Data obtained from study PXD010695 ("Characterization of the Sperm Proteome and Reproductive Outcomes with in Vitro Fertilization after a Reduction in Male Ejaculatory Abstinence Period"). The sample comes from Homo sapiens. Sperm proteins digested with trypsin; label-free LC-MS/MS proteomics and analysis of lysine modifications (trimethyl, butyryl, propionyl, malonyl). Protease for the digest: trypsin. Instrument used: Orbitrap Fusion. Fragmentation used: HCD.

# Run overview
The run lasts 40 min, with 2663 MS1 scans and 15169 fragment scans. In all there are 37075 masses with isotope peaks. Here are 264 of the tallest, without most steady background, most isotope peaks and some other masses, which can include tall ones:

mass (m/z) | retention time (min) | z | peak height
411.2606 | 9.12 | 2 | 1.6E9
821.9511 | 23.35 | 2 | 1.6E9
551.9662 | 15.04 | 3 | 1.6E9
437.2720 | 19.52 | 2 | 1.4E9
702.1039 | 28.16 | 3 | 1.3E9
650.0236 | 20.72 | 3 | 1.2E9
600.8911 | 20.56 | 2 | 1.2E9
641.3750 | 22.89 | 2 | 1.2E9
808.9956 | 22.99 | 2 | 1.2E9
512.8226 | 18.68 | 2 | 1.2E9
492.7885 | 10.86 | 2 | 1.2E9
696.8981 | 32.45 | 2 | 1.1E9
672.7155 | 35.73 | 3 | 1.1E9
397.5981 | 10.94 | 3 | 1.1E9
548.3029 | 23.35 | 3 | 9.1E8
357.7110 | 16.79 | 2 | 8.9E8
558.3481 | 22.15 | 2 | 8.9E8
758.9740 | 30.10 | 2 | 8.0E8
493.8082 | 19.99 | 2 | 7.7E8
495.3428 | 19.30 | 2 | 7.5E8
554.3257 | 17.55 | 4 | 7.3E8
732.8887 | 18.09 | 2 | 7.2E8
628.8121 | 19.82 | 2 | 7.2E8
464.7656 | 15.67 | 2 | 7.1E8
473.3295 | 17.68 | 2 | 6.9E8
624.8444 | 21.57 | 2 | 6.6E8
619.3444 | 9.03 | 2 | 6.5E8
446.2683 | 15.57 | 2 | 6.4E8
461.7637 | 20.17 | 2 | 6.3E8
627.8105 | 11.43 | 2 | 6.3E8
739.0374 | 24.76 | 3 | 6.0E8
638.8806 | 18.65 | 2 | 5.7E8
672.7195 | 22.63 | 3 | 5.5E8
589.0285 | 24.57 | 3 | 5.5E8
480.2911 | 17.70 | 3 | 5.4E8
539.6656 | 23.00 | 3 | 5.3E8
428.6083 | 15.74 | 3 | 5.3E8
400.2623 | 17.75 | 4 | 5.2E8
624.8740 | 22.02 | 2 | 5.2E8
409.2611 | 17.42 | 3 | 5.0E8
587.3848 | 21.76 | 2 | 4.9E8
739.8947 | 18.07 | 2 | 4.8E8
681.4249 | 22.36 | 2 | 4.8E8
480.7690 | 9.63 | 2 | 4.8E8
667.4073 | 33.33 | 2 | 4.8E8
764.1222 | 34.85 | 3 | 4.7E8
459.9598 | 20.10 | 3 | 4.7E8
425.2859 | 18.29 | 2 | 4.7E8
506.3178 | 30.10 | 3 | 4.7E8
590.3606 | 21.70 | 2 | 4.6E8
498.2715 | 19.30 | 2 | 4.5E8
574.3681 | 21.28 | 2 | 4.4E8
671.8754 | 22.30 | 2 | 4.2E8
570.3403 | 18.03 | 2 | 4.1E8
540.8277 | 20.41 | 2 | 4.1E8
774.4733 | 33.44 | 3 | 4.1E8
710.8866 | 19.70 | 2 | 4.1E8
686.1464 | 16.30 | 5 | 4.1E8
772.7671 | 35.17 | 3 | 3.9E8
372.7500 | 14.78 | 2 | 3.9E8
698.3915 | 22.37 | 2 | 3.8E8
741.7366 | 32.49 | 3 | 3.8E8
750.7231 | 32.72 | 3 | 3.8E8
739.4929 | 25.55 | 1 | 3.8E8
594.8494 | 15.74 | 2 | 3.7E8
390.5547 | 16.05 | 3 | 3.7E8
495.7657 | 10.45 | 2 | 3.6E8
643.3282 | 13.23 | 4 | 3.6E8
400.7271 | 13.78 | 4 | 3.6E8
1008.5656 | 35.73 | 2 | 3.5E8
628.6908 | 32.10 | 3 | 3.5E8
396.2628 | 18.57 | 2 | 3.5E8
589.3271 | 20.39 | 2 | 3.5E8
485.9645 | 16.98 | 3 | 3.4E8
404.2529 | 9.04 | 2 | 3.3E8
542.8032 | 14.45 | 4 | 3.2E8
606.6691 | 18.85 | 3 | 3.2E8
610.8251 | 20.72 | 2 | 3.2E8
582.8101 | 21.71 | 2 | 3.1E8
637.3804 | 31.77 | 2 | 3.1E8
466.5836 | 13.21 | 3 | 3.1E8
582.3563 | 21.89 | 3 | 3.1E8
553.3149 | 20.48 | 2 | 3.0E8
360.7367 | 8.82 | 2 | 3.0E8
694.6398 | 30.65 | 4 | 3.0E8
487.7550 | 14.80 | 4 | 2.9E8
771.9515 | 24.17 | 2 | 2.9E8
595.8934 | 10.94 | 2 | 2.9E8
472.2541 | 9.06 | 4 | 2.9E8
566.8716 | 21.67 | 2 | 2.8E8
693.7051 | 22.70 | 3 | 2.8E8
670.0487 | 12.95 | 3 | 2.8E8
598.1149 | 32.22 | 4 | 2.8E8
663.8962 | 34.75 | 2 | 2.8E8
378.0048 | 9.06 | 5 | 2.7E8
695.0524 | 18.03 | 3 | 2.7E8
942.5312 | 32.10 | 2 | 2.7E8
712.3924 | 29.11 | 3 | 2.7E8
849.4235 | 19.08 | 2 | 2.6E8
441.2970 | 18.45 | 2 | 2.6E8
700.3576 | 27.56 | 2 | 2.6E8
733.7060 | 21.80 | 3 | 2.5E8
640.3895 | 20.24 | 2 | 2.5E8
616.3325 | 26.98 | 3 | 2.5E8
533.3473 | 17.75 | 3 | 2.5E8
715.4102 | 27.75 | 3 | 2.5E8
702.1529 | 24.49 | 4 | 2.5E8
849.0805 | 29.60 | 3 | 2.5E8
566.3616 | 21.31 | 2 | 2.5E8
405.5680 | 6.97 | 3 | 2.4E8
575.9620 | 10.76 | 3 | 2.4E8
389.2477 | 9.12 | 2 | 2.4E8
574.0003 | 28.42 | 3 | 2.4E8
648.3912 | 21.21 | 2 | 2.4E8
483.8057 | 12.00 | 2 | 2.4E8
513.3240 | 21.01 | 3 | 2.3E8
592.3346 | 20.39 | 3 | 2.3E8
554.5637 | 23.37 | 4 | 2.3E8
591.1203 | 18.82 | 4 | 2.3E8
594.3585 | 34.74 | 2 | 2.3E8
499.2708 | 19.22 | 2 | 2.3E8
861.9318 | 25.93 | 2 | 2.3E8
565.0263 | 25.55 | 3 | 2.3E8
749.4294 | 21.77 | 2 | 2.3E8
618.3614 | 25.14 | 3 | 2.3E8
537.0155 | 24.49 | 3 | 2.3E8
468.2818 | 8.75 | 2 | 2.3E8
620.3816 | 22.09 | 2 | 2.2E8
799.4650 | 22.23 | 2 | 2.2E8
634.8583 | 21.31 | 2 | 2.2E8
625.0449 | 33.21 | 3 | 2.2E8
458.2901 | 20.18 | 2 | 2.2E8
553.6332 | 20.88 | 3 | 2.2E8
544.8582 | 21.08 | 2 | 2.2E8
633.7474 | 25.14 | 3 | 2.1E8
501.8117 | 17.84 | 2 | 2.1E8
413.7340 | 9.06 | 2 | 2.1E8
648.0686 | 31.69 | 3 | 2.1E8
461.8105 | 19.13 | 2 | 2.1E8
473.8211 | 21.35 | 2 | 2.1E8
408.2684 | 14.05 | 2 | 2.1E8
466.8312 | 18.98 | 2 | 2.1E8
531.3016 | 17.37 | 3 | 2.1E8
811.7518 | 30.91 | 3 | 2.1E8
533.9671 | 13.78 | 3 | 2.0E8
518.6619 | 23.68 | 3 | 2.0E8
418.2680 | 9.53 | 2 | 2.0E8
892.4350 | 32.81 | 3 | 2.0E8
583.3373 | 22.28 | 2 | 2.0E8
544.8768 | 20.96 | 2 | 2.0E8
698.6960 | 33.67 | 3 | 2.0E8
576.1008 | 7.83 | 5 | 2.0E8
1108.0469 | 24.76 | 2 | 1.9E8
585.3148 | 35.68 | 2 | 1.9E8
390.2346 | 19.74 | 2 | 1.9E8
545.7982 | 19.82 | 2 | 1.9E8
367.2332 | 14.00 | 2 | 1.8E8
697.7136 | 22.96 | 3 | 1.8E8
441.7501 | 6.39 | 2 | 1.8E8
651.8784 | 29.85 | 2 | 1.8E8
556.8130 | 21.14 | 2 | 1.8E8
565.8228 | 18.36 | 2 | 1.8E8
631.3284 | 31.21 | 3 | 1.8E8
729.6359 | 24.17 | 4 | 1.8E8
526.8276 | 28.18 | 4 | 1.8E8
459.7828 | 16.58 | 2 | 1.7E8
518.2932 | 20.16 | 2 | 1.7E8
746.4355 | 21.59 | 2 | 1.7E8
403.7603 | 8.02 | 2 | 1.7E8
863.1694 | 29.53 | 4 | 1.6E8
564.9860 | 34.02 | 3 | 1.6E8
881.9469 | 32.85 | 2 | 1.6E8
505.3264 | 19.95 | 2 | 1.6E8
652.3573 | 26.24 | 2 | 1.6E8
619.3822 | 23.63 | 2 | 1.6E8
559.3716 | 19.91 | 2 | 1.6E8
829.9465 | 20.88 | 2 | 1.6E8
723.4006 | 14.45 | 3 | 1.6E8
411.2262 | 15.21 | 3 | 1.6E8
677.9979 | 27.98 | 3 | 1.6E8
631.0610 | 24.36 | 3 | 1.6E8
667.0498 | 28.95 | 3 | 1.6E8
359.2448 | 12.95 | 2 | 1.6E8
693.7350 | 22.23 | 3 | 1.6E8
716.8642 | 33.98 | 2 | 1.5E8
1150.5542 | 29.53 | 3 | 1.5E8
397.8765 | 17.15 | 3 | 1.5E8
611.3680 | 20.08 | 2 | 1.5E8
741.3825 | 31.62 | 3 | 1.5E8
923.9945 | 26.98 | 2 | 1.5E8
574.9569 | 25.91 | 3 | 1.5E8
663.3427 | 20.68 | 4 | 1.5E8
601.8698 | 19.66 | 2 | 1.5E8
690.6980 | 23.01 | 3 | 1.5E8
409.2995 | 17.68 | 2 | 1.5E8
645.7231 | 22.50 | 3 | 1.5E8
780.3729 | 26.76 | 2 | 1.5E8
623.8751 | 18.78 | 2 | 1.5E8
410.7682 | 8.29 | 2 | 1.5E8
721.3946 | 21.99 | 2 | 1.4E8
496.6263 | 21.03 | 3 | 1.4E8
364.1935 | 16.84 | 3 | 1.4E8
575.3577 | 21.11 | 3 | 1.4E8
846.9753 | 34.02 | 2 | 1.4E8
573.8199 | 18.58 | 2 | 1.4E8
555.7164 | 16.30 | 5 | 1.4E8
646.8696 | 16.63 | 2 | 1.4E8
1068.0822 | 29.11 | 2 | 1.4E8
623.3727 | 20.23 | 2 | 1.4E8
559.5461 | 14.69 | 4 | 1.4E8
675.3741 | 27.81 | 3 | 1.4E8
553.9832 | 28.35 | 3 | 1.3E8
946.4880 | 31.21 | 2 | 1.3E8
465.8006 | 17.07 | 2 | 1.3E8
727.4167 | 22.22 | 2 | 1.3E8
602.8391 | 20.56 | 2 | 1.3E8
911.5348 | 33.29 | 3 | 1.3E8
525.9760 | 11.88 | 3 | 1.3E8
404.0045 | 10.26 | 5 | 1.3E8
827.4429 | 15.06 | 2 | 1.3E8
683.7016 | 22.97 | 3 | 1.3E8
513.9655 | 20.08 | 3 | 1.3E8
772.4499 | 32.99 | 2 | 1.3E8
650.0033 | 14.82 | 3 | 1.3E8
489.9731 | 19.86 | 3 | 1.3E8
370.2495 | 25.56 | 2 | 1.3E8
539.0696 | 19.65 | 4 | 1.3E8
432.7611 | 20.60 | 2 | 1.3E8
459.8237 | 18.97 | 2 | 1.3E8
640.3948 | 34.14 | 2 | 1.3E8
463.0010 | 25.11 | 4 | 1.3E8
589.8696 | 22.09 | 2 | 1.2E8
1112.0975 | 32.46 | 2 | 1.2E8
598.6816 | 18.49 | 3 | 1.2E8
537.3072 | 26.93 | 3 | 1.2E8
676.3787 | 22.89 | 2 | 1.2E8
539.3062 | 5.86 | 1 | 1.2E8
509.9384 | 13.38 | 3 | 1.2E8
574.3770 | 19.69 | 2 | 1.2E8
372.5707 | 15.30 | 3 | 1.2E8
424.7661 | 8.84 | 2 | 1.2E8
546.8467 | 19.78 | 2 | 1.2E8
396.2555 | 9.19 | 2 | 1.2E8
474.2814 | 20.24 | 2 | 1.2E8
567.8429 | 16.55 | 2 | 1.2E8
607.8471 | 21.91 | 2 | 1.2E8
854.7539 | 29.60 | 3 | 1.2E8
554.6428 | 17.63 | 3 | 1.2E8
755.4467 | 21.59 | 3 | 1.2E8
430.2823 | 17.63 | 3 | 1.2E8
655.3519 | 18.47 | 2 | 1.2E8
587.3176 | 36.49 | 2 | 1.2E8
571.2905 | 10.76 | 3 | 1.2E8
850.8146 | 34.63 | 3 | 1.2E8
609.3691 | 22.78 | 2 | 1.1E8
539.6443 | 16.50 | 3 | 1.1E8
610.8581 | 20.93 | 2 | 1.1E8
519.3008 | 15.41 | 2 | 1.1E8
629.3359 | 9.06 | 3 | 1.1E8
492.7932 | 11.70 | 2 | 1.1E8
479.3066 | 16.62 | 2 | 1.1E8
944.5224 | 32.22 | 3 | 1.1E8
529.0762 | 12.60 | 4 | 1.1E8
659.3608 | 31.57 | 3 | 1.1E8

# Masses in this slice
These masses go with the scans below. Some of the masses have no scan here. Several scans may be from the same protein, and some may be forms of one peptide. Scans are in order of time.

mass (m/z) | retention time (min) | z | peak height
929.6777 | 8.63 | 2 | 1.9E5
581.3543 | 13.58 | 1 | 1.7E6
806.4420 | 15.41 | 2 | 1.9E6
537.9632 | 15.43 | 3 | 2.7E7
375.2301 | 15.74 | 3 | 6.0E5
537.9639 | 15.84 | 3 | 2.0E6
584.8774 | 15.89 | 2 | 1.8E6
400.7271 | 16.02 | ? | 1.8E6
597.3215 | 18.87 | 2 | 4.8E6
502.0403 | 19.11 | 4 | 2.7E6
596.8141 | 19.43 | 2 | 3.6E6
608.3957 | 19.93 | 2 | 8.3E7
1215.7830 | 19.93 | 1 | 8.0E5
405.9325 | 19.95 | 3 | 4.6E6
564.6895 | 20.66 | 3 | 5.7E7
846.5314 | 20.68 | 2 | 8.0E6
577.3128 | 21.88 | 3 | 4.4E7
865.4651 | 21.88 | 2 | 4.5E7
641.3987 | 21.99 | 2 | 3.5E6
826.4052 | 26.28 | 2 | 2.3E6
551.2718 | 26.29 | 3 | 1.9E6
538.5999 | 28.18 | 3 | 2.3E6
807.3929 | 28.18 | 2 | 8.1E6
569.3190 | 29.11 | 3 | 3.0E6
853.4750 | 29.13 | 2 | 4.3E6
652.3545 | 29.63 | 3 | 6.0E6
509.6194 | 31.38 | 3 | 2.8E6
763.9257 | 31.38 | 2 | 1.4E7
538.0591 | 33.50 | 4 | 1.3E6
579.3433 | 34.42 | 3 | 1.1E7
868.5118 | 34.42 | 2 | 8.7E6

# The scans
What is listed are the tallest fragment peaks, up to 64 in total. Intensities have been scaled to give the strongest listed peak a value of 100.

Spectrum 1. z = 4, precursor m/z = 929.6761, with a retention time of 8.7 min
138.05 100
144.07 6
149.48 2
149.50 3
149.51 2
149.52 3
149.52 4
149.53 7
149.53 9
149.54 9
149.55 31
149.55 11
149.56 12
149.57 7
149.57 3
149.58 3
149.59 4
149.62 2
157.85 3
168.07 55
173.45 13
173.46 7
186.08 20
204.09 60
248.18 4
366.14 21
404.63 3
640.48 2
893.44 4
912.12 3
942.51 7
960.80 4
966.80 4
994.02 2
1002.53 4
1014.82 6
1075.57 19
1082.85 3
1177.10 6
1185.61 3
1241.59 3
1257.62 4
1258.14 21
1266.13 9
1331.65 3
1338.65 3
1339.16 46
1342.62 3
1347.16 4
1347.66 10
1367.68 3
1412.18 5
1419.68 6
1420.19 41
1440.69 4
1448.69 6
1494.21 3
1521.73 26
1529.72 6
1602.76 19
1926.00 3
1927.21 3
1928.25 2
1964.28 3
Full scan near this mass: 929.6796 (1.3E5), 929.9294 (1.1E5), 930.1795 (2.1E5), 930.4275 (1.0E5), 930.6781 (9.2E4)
Peak labels: -
First choice: unknown

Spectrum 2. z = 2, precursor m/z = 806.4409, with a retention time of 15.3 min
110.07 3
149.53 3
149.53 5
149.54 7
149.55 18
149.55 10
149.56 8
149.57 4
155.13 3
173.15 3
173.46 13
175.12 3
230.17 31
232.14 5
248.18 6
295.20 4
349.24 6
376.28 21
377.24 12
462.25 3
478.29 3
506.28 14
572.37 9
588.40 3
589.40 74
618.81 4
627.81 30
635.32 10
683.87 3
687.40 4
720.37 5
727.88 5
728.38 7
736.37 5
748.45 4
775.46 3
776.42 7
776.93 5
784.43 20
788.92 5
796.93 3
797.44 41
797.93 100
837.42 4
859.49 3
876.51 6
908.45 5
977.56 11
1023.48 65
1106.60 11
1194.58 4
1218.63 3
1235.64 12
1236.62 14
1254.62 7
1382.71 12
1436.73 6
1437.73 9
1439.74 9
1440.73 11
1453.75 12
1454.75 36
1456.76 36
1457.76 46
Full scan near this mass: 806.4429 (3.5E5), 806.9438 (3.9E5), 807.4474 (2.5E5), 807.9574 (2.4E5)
Peak labels: {"y1": 376.28, "y3": 589.40, "y5": 775.46, "y6": 876.51, "y7": 977.56, "y8": 1106.60, "y9": 1235.64, "b1": 377.24, "b2": 506.28, "b3": 635.32, "b4": 736.37, "b5": 837.42, "b6": 908.45, "b7": 1023.48, "b9": 1236.62, "b9^2": 618.81, "y3-NH3": 572.37, "y4-NH3": 687.40, "y6-NH3": 859.49, "y9-NH3": 1218.63, "a1": 349.24, "a2": 478.29, "parent-H2O^2": 797.44, "parent-NH3^2": 797.93, "intact tag": 230.17}
First choice: [TMT6plex]-FEETTADGRK[TMT6plex] - very strong

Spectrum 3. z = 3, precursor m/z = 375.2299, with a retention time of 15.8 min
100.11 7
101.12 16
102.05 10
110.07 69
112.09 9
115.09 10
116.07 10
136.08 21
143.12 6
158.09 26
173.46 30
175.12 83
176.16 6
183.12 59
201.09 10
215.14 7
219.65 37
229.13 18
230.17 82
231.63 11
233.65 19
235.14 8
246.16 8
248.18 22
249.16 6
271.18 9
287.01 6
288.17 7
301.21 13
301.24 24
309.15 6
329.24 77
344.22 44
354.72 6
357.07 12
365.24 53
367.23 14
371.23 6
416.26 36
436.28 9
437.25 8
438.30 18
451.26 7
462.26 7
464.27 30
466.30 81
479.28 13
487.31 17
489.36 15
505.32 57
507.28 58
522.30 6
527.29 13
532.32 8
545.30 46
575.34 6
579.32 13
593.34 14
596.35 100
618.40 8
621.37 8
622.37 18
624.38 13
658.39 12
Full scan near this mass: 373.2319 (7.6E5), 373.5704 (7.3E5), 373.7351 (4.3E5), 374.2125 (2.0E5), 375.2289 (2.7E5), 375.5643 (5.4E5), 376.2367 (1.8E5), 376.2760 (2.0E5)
Peak labels: {"y1": 175.12, "y2": 246.16, "y4": 416.26, "y5": 545.30, "y6": 658.39, "b1": 329.24, "b2": 466.30, "b2^2": 233.65, "b4^2": 354.72, "y1-NH3": 158.09, "y2-NH3": 229.13, "y5-H2O": 527.29, "a1": 301.24, "a2": 438.30, "imm E": 102.05, "imm H": 110.07, "imm R-NH3": 112.09, "intact tag": 230.17}
First choice: [TMT6plex]-VHLEAVAR - very strong

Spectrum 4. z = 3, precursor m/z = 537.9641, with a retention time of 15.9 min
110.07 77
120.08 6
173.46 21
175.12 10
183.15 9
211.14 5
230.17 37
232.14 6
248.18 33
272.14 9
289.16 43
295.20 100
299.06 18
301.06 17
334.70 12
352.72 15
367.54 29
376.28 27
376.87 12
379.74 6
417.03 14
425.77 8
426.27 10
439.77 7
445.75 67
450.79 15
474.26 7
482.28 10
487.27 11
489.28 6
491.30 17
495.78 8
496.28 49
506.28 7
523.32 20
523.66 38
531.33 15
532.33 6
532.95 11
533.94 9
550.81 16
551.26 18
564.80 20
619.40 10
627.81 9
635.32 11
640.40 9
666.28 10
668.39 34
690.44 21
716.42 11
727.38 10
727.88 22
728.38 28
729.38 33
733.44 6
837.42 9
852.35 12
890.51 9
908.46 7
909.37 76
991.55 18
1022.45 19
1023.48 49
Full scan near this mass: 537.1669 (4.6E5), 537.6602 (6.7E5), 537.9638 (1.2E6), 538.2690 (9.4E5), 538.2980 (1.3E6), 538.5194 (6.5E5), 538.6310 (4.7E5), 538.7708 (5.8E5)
The same neutral mass as scan 2, at another charge. The peaks in common include scan 2's b2, b3, b5, b6, b7 and y1.
Peak labels: {"y1": 376.28, "y3^2": 295.20, "y4^2": 352.72, "y7^2": 489.28, "b2": 506.28, "b3": 635.32, "b5": 837.42, "b6": 908.46, "b7": 1023.48, "imm F": 120.08, "intact tag": 230.17}
First choice: [TMT6plex]-FEETTADGRK[TMT6plex] - very strong

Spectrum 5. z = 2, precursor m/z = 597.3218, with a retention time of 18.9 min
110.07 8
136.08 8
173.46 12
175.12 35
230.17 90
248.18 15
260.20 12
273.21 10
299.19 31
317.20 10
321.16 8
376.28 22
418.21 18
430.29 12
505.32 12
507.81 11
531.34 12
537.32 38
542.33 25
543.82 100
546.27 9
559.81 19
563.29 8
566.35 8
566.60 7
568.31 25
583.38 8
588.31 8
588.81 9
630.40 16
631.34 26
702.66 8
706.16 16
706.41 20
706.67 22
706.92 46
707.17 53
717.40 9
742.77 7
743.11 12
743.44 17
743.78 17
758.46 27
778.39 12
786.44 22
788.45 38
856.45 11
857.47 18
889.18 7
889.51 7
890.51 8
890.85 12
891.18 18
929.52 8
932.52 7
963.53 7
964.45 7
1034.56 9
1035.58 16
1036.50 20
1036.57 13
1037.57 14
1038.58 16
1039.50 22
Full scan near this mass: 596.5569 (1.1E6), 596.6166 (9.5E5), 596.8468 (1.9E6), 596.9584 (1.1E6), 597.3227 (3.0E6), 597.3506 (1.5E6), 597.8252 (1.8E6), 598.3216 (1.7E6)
Peak labels: {"y1": 175.12, "y4": 563.29, "y6": 778.39, "b3": 631.34, "b5": 856.45, "y2-NH3": 321.16, "y4-NH3": 546.27, "parent-H2O^2": 588.31, "parent-NH3^2": 588.81, "imm Y": 136.08, "intact tag": 230.17}
First choice: [TMT6plex]-WTNPQYR - strong

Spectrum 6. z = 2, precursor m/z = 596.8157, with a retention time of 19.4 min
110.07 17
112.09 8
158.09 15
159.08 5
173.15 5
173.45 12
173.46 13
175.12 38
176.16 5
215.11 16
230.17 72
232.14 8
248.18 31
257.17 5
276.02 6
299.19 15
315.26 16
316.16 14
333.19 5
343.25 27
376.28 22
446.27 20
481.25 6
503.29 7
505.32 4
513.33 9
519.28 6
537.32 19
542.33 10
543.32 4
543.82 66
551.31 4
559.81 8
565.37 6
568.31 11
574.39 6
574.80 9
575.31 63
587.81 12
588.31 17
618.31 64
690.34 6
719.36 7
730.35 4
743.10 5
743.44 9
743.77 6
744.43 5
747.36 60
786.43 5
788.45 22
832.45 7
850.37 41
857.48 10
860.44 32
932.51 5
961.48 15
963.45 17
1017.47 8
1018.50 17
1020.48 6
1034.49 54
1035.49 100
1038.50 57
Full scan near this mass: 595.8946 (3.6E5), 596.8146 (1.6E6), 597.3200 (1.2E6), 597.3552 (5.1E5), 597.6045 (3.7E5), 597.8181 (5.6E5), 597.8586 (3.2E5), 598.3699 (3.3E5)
Peak labels: {"y1": 175.12, "y2": 232.14, "y3": 333.19, "y4": 446.27, "y5": 575.31, "y6": 690.34, "y7": 850.37, "b1": 343.25, "b2": 503.29, "b3": 618.31, "b4": 747.36, "b5": 860.44, "b6": 961.48, "b7": 1018.50, "y1-NH3": 158.09, "y2-NH3": 215.11, "y3-NH3": 316.16, "a1": 315.26, "a4": 719.36, "a5": 832.45, "parent-H2O^2": 587.81, "imm R-NH3": 112.09, "intact tag": 230.17}
First choice: [TMT6plex]-IC[Carbamidomethyl]DEITGR - very strong

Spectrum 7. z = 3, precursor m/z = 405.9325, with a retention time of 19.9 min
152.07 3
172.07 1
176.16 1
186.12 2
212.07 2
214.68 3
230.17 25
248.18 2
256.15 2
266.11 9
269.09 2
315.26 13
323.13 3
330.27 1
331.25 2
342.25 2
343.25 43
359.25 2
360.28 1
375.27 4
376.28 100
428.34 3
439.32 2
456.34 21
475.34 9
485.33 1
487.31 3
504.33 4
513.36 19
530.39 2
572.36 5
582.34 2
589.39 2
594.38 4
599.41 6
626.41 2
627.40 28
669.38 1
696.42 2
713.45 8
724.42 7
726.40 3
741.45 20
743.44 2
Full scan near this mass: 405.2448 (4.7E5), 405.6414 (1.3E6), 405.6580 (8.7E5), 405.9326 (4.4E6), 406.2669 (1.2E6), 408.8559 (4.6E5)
Peak labels: {"y1": 376.28, "y2": 475.34, "y3": 589.39, "b1": 343.25, "b2": 456.34, "b3": 513.36, "b4": 627.40, "b5": 741.45, "y1-NH3": 359.25, "y3-NH3": 572.36, "b5-NH3": 724.42, "a1": 315.26, "a2": 428.34, "a4": 599.41, "a5": 713.45, "int GN": 172.07, "intact tag": 230.17}
First choice: [TMT6plex]-IIGNNVK[TMT6plex] - very strong

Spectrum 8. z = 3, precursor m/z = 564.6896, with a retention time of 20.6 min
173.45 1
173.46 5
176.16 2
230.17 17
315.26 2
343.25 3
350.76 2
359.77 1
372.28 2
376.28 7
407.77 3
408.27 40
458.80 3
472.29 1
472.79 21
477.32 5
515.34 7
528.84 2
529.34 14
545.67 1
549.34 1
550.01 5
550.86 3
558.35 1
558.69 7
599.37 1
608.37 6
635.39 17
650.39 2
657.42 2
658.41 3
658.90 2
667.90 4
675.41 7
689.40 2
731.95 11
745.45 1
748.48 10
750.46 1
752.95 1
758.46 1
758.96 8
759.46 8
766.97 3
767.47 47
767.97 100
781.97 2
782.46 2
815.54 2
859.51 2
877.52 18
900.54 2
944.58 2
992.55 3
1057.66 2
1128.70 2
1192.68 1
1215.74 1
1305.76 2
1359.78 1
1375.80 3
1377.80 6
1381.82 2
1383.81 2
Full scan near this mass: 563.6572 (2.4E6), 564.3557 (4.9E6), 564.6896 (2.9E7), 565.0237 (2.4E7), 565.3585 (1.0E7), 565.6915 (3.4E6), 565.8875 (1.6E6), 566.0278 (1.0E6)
Peak labels: {"y1": 376.28, "y2": 477.32, "y4": 635.39, "y5": 748.48, "y6": 877.52, "y7": 992.55, "y8^2": 675.41, "b1": 343.25, "b2^2": 350.76, "b3": 815.54, "b3^2": 408.27, "b4": 944.58, "b4^2": 472.79, "b5": 1057.66, "b5^2": 529.34, "b6": 1128.70, "b7": 1215.74, "b7^2": 608.37, "b8^2": 658.90, "y6-H2O": 859.51, "b7-H2O^2": 599.37, "a1": 315.26, "parent-H2O^3": 558.69, "intact tag": 230.17}
First choice: [TMT6plex]-LK[TMT6plex]DELASTK[TMT6plex] - very strong

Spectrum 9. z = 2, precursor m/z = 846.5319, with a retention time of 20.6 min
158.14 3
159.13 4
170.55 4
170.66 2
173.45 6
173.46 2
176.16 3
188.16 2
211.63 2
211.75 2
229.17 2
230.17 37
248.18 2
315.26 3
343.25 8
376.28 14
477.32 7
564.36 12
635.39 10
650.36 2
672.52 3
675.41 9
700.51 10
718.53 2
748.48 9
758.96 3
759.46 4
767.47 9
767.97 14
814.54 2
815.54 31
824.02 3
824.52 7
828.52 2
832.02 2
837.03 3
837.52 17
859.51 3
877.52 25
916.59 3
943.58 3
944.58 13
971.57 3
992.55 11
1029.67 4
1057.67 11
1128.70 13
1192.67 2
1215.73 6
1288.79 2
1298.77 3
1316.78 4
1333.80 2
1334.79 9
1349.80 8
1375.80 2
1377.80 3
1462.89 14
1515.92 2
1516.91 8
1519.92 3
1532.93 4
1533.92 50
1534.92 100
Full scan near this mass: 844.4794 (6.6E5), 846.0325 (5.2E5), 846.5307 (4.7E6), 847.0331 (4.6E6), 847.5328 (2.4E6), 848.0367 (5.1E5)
The same neutral mass as scan 8, in a different charge state and at about the same time. Shared peaks include that scan's b7, y1, y2, y4, y5, y6, y7 and y8^2.
Peak labels: {"y1": 376.28, "y2": 477.32, "y3": 564.36, "y4": 635.39, "y5": 748.48, "y6": 877.52, "y7": 992.55, "y8": 1349.80, "y8^2": 675.41, "b1": 343.25, "b2": 700.51, "b3": 815.54, "b4": 944.58, "b5": 1057.67, "b6": 1128.70, "b7": 1215.73, "b8": 1316.78, "y6-H2O": 859.51, "b8-H2O": 1298.77, "a1": 315.26, "a2": 672.52, "a4": 916.59, "a5": 1029.67, "a8": 1288.79, "parent-H2O^2": 837.52, "intact tag": 230.17}
First choice: [TMT6plex]-LK[TMT6plex]DELASTK[TMT6plex] - very strong

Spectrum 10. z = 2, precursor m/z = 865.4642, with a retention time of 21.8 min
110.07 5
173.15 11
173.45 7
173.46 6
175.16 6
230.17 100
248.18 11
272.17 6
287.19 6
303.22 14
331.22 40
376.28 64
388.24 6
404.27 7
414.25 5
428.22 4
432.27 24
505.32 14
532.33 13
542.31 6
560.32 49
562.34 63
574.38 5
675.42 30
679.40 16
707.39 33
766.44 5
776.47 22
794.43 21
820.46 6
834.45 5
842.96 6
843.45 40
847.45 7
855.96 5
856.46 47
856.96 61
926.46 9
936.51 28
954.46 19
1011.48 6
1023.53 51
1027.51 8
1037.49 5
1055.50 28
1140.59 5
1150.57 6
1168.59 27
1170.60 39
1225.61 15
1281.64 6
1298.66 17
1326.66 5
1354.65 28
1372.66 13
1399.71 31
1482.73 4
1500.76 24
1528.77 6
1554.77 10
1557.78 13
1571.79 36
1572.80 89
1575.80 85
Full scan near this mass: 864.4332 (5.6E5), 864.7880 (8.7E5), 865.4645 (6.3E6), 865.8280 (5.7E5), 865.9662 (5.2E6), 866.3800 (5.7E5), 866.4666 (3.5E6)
Peak labels: {"y1": 376.28, "y2": 505.32, "y3": 562.34, "y4": 675.42, "y5": 776.47, "y6": 936.51, "y7": 1023.53, "y8": 1170.60, "y9": 1298.66, "y10": 1399.71, "b1": 331.22, "b2": 432.27, "b3": 560.32, "b4": 707.39, "b5": 794.43, "b6": 954.46, "b7": 1055.50, "b8": 1168.59, "b9": 1225.61, "b10": 1354.65, "y9-NH3": 1281.64, "b2-H2O": 414.25, "b3-H2O": 542.31, "b7-H2O": 1037.49, "b8-H2O": 1150.57, "a1": 303.22, "a2": 404.27, "a3": 532.33, "a4": 679.40, "a6": 926.46, "a7": 1027.51, "a8": 1140.59, "a10": 1326.66, "parent-H2O^2": 856.46, "parent-NH3^2": 856.96, "intact tag": 230.17}
First choice: [TMT6plex]-TTQFSC[Carbamidomethyl]TLGEK[TMT6plex] - very strong

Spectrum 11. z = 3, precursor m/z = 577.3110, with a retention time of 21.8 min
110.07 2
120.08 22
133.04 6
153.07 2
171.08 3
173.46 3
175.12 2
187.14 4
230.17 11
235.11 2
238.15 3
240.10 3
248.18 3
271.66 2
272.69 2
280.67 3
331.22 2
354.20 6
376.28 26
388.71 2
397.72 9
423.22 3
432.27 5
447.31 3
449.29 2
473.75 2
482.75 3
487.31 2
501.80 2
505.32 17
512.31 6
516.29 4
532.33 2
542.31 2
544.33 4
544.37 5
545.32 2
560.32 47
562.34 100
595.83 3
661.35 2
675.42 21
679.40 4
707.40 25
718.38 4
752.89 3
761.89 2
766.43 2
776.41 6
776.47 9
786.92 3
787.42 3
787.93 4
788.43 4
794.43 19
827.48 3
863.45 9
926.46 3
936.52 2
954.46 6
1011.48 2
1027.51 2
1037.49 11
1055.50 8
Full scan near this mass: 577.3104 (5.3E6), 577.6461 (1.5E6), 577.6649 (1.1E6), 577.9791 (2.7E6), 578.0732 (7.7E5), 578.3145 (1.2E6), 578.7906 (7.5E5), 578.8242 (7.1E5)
The same neutral mass as scan 10, at another charge and at about the same time. Shared peaks include that scan's b5, b6, b7, y1, y2, y3, y4 and y5.
Peak labels: {"y1": 376.28, "y2": 505.32, "y3": 562.34, "y4": 675.42, "y5": 776.47, "b1": 331.22, "b2": 432.27, "b3": 560.32, "b4": 707.40, "b5": 794.43, "b6": 954.46, "b7": 1055.50, "y2-H2O": 487.31, "y3-H2O": 544.33, "b3-H2O": 542.31, "b5-H2O": 776.41, "b7-H2O": 1037.49, "a3": 532.33, "a4": 679.40, "a5": 766.43, "a6": 926.46, "a7": 1027.51, "int FS": 235.11, "imm F": 120.08, "imm C(cam)": 133.04, "intact tag": 230.17}
First choice: [TMT6plex]-TTQFSC[Carbamidomethyl]TLGEK[TMT6plex] - very strong

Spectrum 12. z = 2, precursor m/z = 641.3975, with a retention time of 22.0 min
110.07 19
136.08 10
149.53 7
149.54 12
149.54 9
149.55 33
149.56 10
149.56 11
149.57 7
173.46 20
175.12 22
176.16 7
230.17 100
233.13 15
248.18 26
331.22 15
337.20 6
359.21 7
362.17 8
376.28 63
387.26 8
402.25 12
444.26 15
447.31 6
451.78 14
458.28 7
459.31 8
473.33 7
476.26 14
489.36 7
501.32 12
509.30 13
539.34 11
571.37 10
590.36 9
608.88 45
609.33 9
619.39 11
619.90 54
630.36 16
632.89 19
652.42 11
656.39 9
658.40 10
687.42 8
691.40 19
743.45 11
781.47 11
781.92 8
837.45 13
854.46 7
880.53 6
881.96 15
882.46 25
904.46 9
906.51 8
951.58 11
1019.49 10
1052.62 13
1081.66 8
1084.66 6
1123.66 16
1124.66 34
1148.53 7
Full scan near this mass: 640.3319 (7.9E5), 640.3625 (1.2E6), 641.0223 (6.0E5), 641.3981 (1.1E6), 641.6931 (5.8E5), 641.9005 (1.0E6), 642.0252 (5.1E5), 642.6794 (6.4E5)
Peak labels: {"y1": 376.28, "y2": 539.34, "y3": 652.42, "y4": 781.47, "y5": 880.53, "y6": 951.58, "b1": 331.22, "b2": 402.25, "b3": 501.32, "b4": 630.36, "b5": 743.45, "b6": 906.51, "a3": 473.33, "parent-NH3^2": 632.89, "imm Y": 136.08, "intact tag": 230.17}
First choice: [TMT6plex]-TAVELYK[TMT6plex] - very strong

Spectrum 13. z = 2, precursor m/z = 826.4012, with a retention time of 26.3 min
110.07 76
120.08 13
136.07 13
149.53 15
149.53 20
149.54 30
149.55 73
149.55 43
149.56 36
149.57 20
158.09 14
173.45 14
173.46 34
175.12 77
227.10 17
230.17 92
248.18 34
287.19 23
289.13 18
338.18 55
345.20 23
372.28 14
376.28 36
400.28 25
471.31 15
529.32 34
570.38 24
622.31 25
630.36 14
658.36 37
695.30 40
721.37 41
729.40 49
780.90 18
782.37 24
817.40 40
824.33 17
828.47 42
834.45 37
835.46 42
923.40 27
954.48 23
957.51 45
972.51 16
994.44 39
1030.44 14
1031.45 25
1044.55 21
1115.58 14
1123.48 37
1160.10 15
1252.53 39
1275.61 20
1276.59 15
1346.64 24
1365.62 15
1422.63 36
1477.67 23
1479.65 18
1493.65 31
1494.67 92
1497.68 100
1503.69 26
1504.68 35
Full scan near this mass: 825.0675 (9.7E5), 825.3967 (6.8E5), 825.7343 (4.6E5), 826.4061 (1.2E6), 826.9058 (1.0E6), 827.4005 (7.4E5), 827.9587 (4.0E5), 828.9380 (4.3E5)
Peak labels: {"y1": 175.12, "y6": 695.30, "y7": 824.33, "y8": 923.40, "y9": 994.44, "y10": 1123.48, "y11": 1252.53, "y12": 1365.62, "b1": 287.19, "b2": 400.28, "b3": 529.32, "b4": 658.36, "b5": 729.40, "b6": 828.47, "b7": 957.51, "b8": 1044.55, "b9": 1115.58, "b10": 1275.61, "b11": 1346.64, "b12": 1477.67, "y1-NH3": 158.09, "y2-NH3": 289.13, "a2": 372.28, "a4": 630.36, "parent-H2O^2": 817.40, "intact tag": 230.17}
First choice: [TMT6plex]-GLEEAVESAC[Carbamidomethyl]AMR - very strong

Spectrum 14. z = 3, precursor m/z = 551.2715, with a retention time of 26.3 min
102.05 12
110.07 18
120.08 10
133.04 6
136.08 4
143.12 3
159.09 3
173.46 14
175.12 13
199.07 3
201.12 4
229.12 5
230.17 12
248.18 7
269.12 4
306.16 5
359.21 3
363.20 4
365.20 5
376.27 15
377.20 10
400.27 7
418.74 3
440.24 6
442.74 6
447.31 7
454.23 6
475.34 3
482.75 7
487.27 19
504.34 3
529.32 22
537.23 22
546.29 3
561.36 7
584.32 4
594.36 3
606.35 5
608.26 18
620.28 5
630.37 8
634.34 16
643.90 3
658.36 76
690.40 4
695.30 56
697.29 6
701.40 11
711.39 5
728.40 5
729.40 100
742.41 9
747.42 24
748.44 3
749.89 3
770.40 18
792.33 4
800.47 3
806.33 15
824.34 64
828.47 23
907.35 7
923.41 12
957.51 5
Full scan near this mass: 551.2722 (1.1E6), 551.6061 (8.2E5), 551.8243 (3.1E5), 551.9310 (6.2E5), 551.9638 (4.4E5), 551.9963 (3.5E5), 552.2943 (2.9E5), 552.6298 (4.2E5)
Same neutral mass as scan 13, at another charge and at about the same time. The peaks in common include that scan's b4, b5, b6, b7, y1, y6, y7 and y8.
Peak labels: {"y1": 175.12, "y2": 306.16, "y3": 377.20, "y4": 537.23, "y4^2": 269.12, "y5": 608.26, "y6": 695.30, "y7": 824.34, "y8": 923.41, "b2": 400.27, "b3": 529.32, "b4": 658.36, "b5": 729.40, "b6": 828.47, "b7": 957.51, "y7-H2O": 806.33, "b5-H2O": 711.39, "a4": 630.37, "a5": 701.40, "a6": 800.47, "int VE-CO": 201.12, "int VE": 229.12, "imm E": 102.05, "imm C(cam)": 133.04, "intact tag": 230.17}
First choice: [TMT6plex]-GLEEAVESAC[Carbamidomethyl]AMR - very strong

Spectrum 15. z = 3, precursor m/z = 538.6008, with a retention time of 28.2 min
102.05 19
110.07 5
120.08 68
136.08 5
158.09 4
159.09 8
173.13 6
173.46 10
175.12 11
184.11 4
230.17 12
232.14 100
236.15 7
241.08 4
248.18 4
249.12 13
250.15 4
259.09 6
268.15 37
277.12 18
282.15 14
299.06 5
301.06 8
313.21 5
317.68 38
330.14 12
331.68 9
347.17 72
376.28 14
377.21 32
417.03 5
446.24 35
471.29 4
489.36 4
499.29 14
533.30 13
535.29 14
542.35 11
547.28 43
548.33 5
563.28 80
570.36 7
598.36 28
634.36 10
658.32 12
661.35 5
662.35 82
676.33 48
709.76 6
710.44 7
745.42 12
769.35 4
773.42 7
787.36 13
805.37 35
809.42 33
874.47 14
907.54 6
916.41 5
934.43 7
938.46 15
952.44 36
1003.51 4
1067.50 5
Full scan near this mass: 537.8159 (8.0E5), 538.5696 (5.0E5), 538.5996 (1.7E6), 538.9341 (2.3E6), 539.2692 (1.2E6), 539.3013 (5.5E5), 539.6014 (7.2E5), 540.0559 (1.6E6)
Peak labels: {"y1": 175.12, "y2": 232.14, "y3": 347.17, "y4": 446.24, "y5": 547.28, "y6": 676.33, "y7": 805.37, "y8": 952.44, "b1": 377.21, "b2": 563.28, "b3": 662.35, "b4": 809.42, "b5": 938.46, "b6": 1067.50, "y1-NH3": 158.09, "y3-NH3": 330.14, "y6-H2O": 658.32, "y7-H2O": 787.36, "y8-H2O": 934.43, "b2-CH4SO": 499.29, "b3-CH4SO": 598.36, "b4-CH4SO": 745.42, "b5-CH4SO": 874.47, "b6-CH4SO": 1003.51, "a2": 535.29, "a3": 634.36, "int EE-H2O": 241.08, "int FE-CO": 249.12, "int EE": 259.09, "int FE": 277.12, "imm E": 102.05, "imm F": 120.08, "imm W": 159.09, "intact tag": 230.17}
First choice: [TMT6plex]-M[Oxidation]WVFEETVN[Deamidated]GR - very strong

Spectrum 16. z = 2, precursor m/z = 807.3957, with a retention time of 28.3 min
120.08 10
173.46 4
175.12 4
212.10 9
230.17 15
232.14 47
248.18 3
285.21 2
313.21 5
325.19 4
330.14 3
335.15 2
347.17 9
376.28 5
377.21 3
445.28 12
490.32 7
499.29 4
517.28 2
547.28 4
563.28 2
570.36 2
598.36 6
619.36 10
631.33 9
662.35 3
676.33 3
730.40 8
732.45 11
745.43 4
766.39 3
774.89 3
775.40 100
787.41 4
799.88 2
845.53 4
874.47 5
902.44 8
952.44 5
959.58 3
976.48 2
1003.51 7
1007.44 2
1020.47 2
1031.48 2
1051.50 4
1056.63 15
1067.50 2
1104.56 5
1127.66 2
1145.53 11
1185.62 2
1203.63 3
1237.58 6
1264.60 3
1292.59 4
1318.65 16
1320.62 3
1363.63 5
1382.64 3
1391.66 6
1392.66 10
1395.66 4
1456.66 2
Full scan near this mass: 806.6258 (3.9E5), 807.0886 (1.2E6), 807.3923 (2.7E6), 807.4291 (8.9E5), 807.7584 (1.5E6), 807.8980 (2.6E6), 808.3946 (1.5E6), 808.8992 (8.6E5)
Same neutral mass as scan 15, in a different charge state and at about the same time. Shared peaks include that scan's b3, b6, y1, y2, y3, y5, y6 and y8.
Peak labels: {"y1": 175.12, "y2": 232.14, "y3": 347.17, "y5": 547.28, "y6": 676.33, "y8": 952.44, "y9": 1051.50, "y10": 1237.58, "b1": 377.21, "b2": 563.28, "b3": 662.35, "b6": 1067.50, "b9": 1382.64, "y3-NH3": 330.14, "b2-CH4SO": 499.29, "b3-CH4SO": 598.36, "b4-CH4SO": 745.43, "b5-CH4SO": 874.47, "b6-CH4SO": 1003.51, "b7-CH4SO": 1104.56, "b8-CH4SO": 1203.63, "b9-CH4SO": 1318.65, "parent-CH4SO^2": 775.40, "imm F": 120.08, "intact tag": 230.17}
First choice: [TMT6plex]-M[Oxidation]WVFEETVN[Deamidated]GR - very strong

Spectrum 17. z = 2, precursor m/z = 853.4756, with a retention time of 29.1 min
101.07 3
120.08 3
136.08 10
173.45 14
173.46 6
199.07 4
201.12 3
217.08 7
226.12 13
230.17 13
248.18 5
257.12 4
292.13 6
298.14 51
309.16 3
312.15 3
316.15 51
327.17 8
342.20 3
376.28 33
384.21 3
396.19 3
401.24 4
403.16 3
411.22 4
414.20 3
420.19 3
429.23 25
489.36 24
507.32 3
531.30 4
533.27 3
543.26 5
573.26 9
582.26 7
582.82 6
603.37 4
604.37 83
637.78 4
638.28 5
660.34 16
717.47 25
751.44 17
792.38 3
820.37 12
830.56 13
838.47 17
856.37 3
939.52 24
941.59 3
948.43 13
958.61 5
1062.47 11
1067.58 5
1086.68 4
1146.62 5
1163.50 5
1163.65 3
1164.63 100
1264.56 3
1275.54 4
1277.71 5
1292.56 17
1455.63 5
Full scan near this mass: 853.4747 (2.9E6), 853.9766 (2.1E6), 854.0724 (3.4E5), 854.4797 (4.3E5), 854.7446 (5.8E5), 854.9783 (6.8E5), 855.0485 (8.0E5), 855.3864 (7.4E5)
Peak labels: {"y1": 376.28, "y2": 507.32, "y3": 604.37, "y4": 751.44, "y5": 838.47, "y6": 939.52, "y7": 1067.58, "y8": 1164.63, "y8^2": 582.82, "y9": 1277.71, "b2": 217.08, "b3": 316.15, "b4": 429.23, "y8-H2O": 1146.62, "b2-H2O": 199.07, "b3-H2O": 298.14, "b4-H2O": 411.22, "a4": 401.24, "int TV": 201.12, "int PQ": 226.12, "int PQT-H2O": 309.16, "int PQT": 327.17, "int PQTS": 414.20, "imm Q": 101.07, "imm F": 120.08, "intact tag": 230.17}
First choice: DTVLLPQTSFPMK[TMT6plex] - very strong

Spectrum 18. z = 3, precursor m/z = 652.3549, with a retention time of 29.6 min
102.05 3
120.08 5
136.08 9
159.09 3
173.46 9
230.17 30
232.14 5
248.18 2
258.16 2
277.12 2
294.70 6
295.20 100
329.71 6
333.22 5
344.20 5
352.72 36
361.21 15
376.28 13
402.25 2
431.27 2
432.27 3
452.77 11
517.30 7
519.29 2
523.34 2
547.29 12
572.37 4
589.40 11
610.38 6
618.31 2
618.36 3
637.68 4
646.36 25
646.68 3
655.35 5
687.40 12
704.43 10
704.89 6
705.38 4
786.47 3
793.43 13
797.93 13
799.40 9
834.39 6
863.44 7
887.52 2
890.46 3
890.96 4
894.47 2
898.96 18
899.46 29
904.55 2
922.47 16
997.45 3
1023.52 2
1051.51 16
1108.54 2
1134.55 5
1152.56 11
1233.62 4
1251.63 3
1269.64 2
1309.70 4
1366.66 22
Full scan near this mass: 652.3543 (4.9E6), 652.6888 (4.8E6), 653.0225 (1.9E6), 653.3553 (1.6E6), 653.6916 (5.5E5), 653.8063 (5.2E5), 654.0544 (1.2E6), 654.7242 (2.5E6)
Peak labels: {"y1": 376.28, "y3": 589.40, "y3^2": 295.20, "y4": 704.43, "y4^2": 352.72, "y5^2": 402.25, "y6": 904.55, "y6^2": 452.77, "y7^2": 517.30, "y9": 1309.70, "y9^2": 655.35, "y10^2": 704.89, "y11^2": 797.93, "b1": 361.21, "b2": 547.29, "b3": 646.36, "b4": 793.43, "b5": 922.47, "b6": 1051.51, "b7": 1152.56, "b8": 1251.63, "b9": 1366.66, "y3-NH3": 572.37, "y4-NH3": 687.40, "y4-NH3^2": 344.20, "y5-NH3": 786.47, "y6-NH3": 887.52, "b7-H2O": 1134.55, "b8-H2O": 1233.62, "a1": 333.22, "a2": 519.29, "a3": 618.36, "a5": 894.47, "a6": 1023.52, "parent-NH3^3": 646.68, "int FE": 277.12, "imm E": 102.05, "imm F": 120.08, "imm W": 159.09, "intact tag": 230.17}
First choice: [TMT6plex]-MWVFEETVN[Deamidated]GRK[TMT6plex] - very strong

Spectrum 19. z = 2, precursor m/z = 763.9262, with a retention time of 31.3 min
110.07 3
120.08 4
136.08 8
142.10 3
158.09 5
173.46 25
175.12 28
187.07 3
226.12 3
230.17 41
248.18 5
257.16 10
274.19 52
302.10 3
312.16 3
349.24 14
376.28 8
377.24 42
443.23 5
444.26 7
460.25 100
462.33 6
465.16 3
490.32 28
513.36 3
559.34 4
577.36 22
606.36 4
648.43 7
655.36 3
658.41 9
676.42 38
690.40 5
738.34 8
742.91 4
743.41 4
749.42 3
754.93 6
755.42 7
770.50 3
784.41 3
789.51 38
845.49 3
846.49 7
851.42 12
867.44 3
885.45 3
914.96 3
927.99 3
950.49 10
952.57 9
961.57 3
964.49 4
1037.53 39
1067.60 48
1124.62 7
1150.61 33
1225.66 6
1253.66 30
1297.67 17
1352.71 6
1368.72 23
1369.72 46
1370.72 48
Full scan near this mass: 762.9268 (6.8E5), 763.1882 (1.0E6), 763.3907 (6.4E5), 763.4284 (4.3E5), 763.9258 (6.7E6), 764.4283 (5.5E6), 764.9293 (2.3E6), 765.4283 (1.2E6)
Peak labels: {"y1": 175.12, "y2": 274.19, "y4": 460.25, "y6": 738.34, "y7": 851.42, "y8": 950.49, "y9": 1037.53, "y10": 1150.61, "b1": 377.24, "b2": 490.32, "b3": 577.36, "b4": 676.42, "b5": 789.51, "b6": 952.57, "b7": 1067.60, "b8": 1124.62, "b9": 1253.66, "y1-NH3": 158.09, "y2-NH3": 257.16, "y4-NH3": 443.23, "b3-H2O": 559.34, "b4-H2O": 658.41, "a1": 349.24, "a2": 462.33, "a4": 648.43, "a9": 1225.66, "parent-H2O^2": 754.93, "int GE": 187.07, "int DGE": 302.10, "int YDGE": 465.16, "imm F": 120.08, "imm Y": 136.08, "intact tag": 230.17, "parent-H2O^2+i": 755.42}
First choice: [TMT6plex]-FISVIYDGEVR - very strong

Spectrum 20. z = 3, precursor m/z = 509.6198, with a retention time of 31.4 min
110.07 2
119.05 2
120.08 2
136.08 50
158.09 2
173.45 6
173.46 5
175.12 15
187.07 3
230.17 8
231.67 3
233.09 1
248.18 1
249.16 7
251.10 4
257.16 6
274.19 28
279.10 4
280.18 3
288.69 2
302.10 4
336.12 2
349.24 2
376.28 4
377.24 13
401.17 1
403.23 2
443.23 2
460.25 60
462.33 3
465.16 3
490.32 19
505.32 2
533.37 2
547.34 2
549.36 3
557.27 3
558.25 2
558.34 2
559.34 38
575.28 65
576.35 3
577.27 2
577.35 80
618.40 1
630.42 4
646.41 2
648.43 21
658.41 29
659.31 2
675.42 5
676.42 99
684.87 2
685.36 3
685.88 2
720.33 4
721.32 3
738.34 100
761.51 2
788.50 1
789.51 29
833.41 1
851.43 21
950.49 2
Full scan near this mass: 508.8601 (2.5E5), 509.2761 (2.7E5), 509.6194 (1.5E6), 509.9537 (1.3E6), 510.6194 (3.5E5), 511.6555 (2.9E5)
The same neutral mass as scan 19, in a different charge state and at about the same time. The peaks in common include scan 19's b4, b5, y1, y2, y4, y6, y7 and y8.
Peak labels: {"y1": 175.12, "y2": 274.19, "y3": 403.23, "y4": 460.25, "y5": 575.28, "y6": 738.34, "y7": 851.43, "y8": 950.49, "b1": 377.24, "b2": 490.32, "b3": 577.35, "b4": 676.42, "b5": 789.51, "y1-NH3": 158.09, "y2-NH3": 257.16, "y4-NH3": 443.23, "y5-H2O": 557.27, "y5-NH3": 558.25, "y6-H2O": 720.33, "y6-NH3": 721.32, "y7-H2O": 833.41, "b3-H2O": 559.34, "b4-H2O": 658.41, "a1": 349.24, "a2": 462.33, "a3": 549.36, "a4": 648.43, "a5": 761.51, "int GE": 187.07, "int YD-CO": 251.10, "int YD": 279.10, "int DGE": 302.10, "int YDG": 336.12, "int DGEV": 401.17, "int YDGE": 465.16, "imm F": 120.08, "imm Y": 136.08, "intact tag": 230.17}
First choice: [TMT6plex]-FISVIYDGEVR - very strong

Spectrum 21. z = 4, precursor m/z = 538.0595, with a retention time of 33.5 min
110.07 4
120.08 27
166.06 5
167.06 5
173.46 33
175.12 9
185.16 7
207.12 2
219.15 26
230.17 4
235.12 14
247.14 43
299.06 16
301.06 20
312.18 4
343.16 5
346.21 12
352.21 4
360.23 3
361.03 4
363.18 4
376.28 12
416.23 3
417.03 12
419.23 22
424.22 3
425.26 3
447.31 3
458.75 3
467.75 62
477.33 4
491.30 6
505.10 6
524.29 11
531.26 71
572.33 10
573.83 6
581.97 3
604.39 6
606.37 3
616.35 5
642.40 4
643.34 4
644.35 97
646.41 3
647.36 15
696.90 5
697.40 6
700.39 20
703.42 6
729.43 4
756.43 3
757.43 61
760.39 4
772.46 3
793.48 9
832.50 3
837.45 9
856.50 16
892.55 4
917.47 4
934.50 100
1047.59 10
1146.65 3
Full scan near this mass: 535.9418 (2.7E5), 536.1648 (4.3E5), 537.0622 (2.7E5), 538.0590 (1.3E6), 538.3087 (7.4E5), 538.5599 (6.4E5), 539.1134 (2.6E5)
Peak labels: {"y1": 175.12, "y2": 312.18, "y3": 425.26, "y4": 572.33, "y5": 700.39, "y6": 837.45, "y6^2": 419.23, "y7": 934.50, "y7^2": 467.75, "y8": 1047.59, "y8^2": 524.29, "y9": 1146.65, "y9^2": 573.83, "y10^2": 647.36, "y11^2": 696.90, "b2": 416.23, "b3": 531.26, "b4": 644.35, "b5": 757.43, "b6": 856.50, "y7-NH3": 917.47, "a4": 616.35, "a5": 729.43, "int PH-CO": 207.12, "int VF-CO": 219.15, "int PH": 235.12, "int VF": 247.14, "int VFV": 346.21, "int LVF": 360.23, "int PHQ": 363.18, "int PHQFIH": 760.39, "imm H": 110.07, "imm F": 120.08, "intact tag": 230.17, "y11^2+i": 697.40}
First choice: [TMT6plex]-DADLLVFVIPHQFIHR - very strong

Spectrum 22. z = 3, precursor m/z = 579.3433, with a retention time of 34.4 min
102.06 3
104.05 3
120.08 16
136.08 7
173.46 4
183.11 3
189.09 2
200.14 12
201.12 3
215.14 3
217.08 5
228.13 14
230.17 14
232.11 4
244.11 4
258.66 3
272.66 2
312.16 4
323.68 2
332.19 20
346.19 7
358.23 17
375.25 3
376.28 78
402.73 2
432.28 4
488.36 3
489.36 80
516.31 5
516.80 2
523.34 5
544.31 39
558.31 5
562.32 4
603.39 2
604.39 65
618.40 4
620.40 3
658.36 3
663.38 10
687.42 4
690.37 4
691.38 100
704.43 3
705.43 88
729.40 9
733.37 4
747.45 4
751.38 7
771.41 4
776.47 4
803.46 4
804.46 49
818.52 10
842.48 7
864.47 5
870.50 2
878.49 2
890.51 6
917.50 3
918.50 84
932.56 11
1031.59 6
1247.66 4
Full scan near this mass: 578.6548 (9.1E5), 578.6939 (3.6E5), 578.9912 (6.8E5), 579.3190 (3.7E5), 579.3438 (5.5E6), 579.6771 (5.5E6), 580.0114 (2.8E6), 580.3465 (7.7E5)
Peak labels: {"y1": 376.28, "y2": 489.36, "y3": 604.39, "y4": 705.43, "y5": 818.52, "y6": 932.56, "b1": 358.23, "b2": 544.31, "b3": 691.38, "b4": 804.46, "b5": 918.50, "b6": 1031.59, "b8": 1247.66, "y4-H2O": 687.42, "a2": 516.31, "a3": 663.38, "a4": 776.47, "a5": 890.51, "int TD-CO": 189.09, "int IN-CO": 200.14, "int IT": 215.14, "int TD": 217.08, "int IN": 228.13, "imm F": 120.08, "intact tag": 230.17}
First choice: [TMT6plex]-QWFINITDIK[TMT6plex] - very strong

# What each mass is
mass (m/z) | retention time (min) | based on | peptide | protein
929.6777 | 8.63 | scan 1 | unassigned | -
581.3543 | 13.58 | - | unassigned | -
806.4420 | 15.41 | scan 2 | [TMT6plex]-FEETTADGRK[TMT6plex] | FABP5
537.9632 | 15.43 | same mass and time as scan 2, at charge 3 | [TMT6plex]-FEETTADGRK[TMT6plex] | FABP5
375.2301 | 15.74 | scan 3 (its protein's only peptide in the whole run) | [TMT6plex]-VHLEAVAR | TRIM65 (rests on one peptide)
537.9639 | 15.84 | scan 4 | [TMT6plex]-FEETTADGRK[TMT6plex] | FABP5
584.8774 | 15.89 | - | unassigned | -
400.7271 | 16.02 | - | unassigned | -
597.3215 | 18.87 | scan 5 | [TMT6plex]-WTNPQYR | ABHD16A (or a close relative)
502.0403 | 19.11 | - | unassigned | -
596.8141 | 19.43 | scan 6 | [TMT6plex]-IC[Carbamidomethyl]DEITGR | GPD1L
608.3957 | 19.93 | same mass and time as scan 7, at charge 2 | [TMT6plex]-IIGNNVK[TMT6plex] | GPD1L
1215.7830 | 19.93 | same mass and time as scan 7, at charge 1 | [TMT6plex]-IIGNNVK[TMT6plex] | GPD1L
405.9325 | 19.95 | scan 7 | [TMT6plex]-IIGNNVK[TMT6plex] | GPD1L
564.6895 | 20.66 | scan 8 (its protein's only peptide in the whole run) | [TMT6plex]-LK[TMT6plex]DELASTK[TMT6plex] | BCAP31 (rests on one peptide)
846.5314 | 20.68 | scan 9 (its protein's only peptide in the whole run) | [TMT6plex]-LK[TMT6plex]DELASTK[TMT6plex] | BCAP31 (rests on one peptide)
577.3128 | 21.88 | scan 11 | [TMT6plex]-TTQFSC[Carbamidomethyl]TLGEK[TMT6plex] | FABP5
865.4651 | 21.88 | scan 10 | [TMT6plex]-TTQFSC[Carbamidomethyl]TLGEK[TMT6plex] | FABP5
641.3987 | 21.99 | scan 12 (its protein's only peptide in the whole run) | [TMT6plex]-TAVELYK[TMT6plex] | SEL1L2 (rests on one peptide)
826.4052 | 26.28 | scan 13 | [TMT6plex]-GLEEAVESAC[Carbamidomethyl]AMR | IARS2
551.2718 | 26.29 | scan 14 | [TMT6plex]-GLEEAVESAC[Carbamidomethyl]AMR | IARS2
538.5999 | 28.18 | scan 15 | [TMT6plex]-M[Oxidation]WVFEETVN[Deamidated]GR | GPD1L
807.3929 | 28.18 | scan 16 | [TMT6plex]-M[Oxidation]WVFEETVN[Deamidated]GR | GPD1L
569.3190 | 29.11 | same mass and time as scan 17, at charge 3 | DTVLLPQTSFPMK[TMT6plex] | IARS2
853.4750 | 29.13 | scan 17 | DTVLLPQTSFPMK[TMT6plex] | IARS2
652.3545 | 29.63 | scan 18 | [TMT6plex]-MWVFEETVN[Deamidated]GRK[TMT6plex] | GPD1L
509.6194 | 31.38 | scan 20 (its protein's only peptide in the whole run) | [TMT6plex]-FISVIYDGEVR | FSCN3 (rests on one peptide)
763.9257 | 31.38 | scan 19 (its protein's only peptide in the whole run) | [TMT6plex]-FISVIYDGEVR | FSCN3 (rests on one peptide)
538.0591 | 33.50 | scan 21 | [TMT6plex]-DADLLVFVIPHQFIHR | GPD1L
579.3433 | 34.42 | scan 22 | [TMT6plex]-QWFINITDIK[TMT6plex] | IARS2
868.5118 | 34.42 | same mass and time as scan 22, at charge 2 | [TMT6plex]-QWFINITDIK[TMT6plex] | IARS2

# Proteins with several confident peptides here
- Scans 2, 4, 10 and 11: 2 peptides of Fatty acid-binding protein 5 (FABP5, Q01469). These scans cover residues 62-82 of its 135 residues.
- Scans 6, 7, 15, 16, 18 and 21: 5 peptides of Glycerol-3-phosphate dehydrogenase 1-like protein (GPD1L, Q8N335). These scans cover residues 23-29, 40-51 and 87-110 of its 351 residues.
- Scans 13, 14, 17 and 22: 3 peptides of Isoleucine--tRNA ligase, mitochondrial (IARS2, Q9NSE4). These scans cover residues 62-74, 480-489 and 874-886 of its 1012 residues.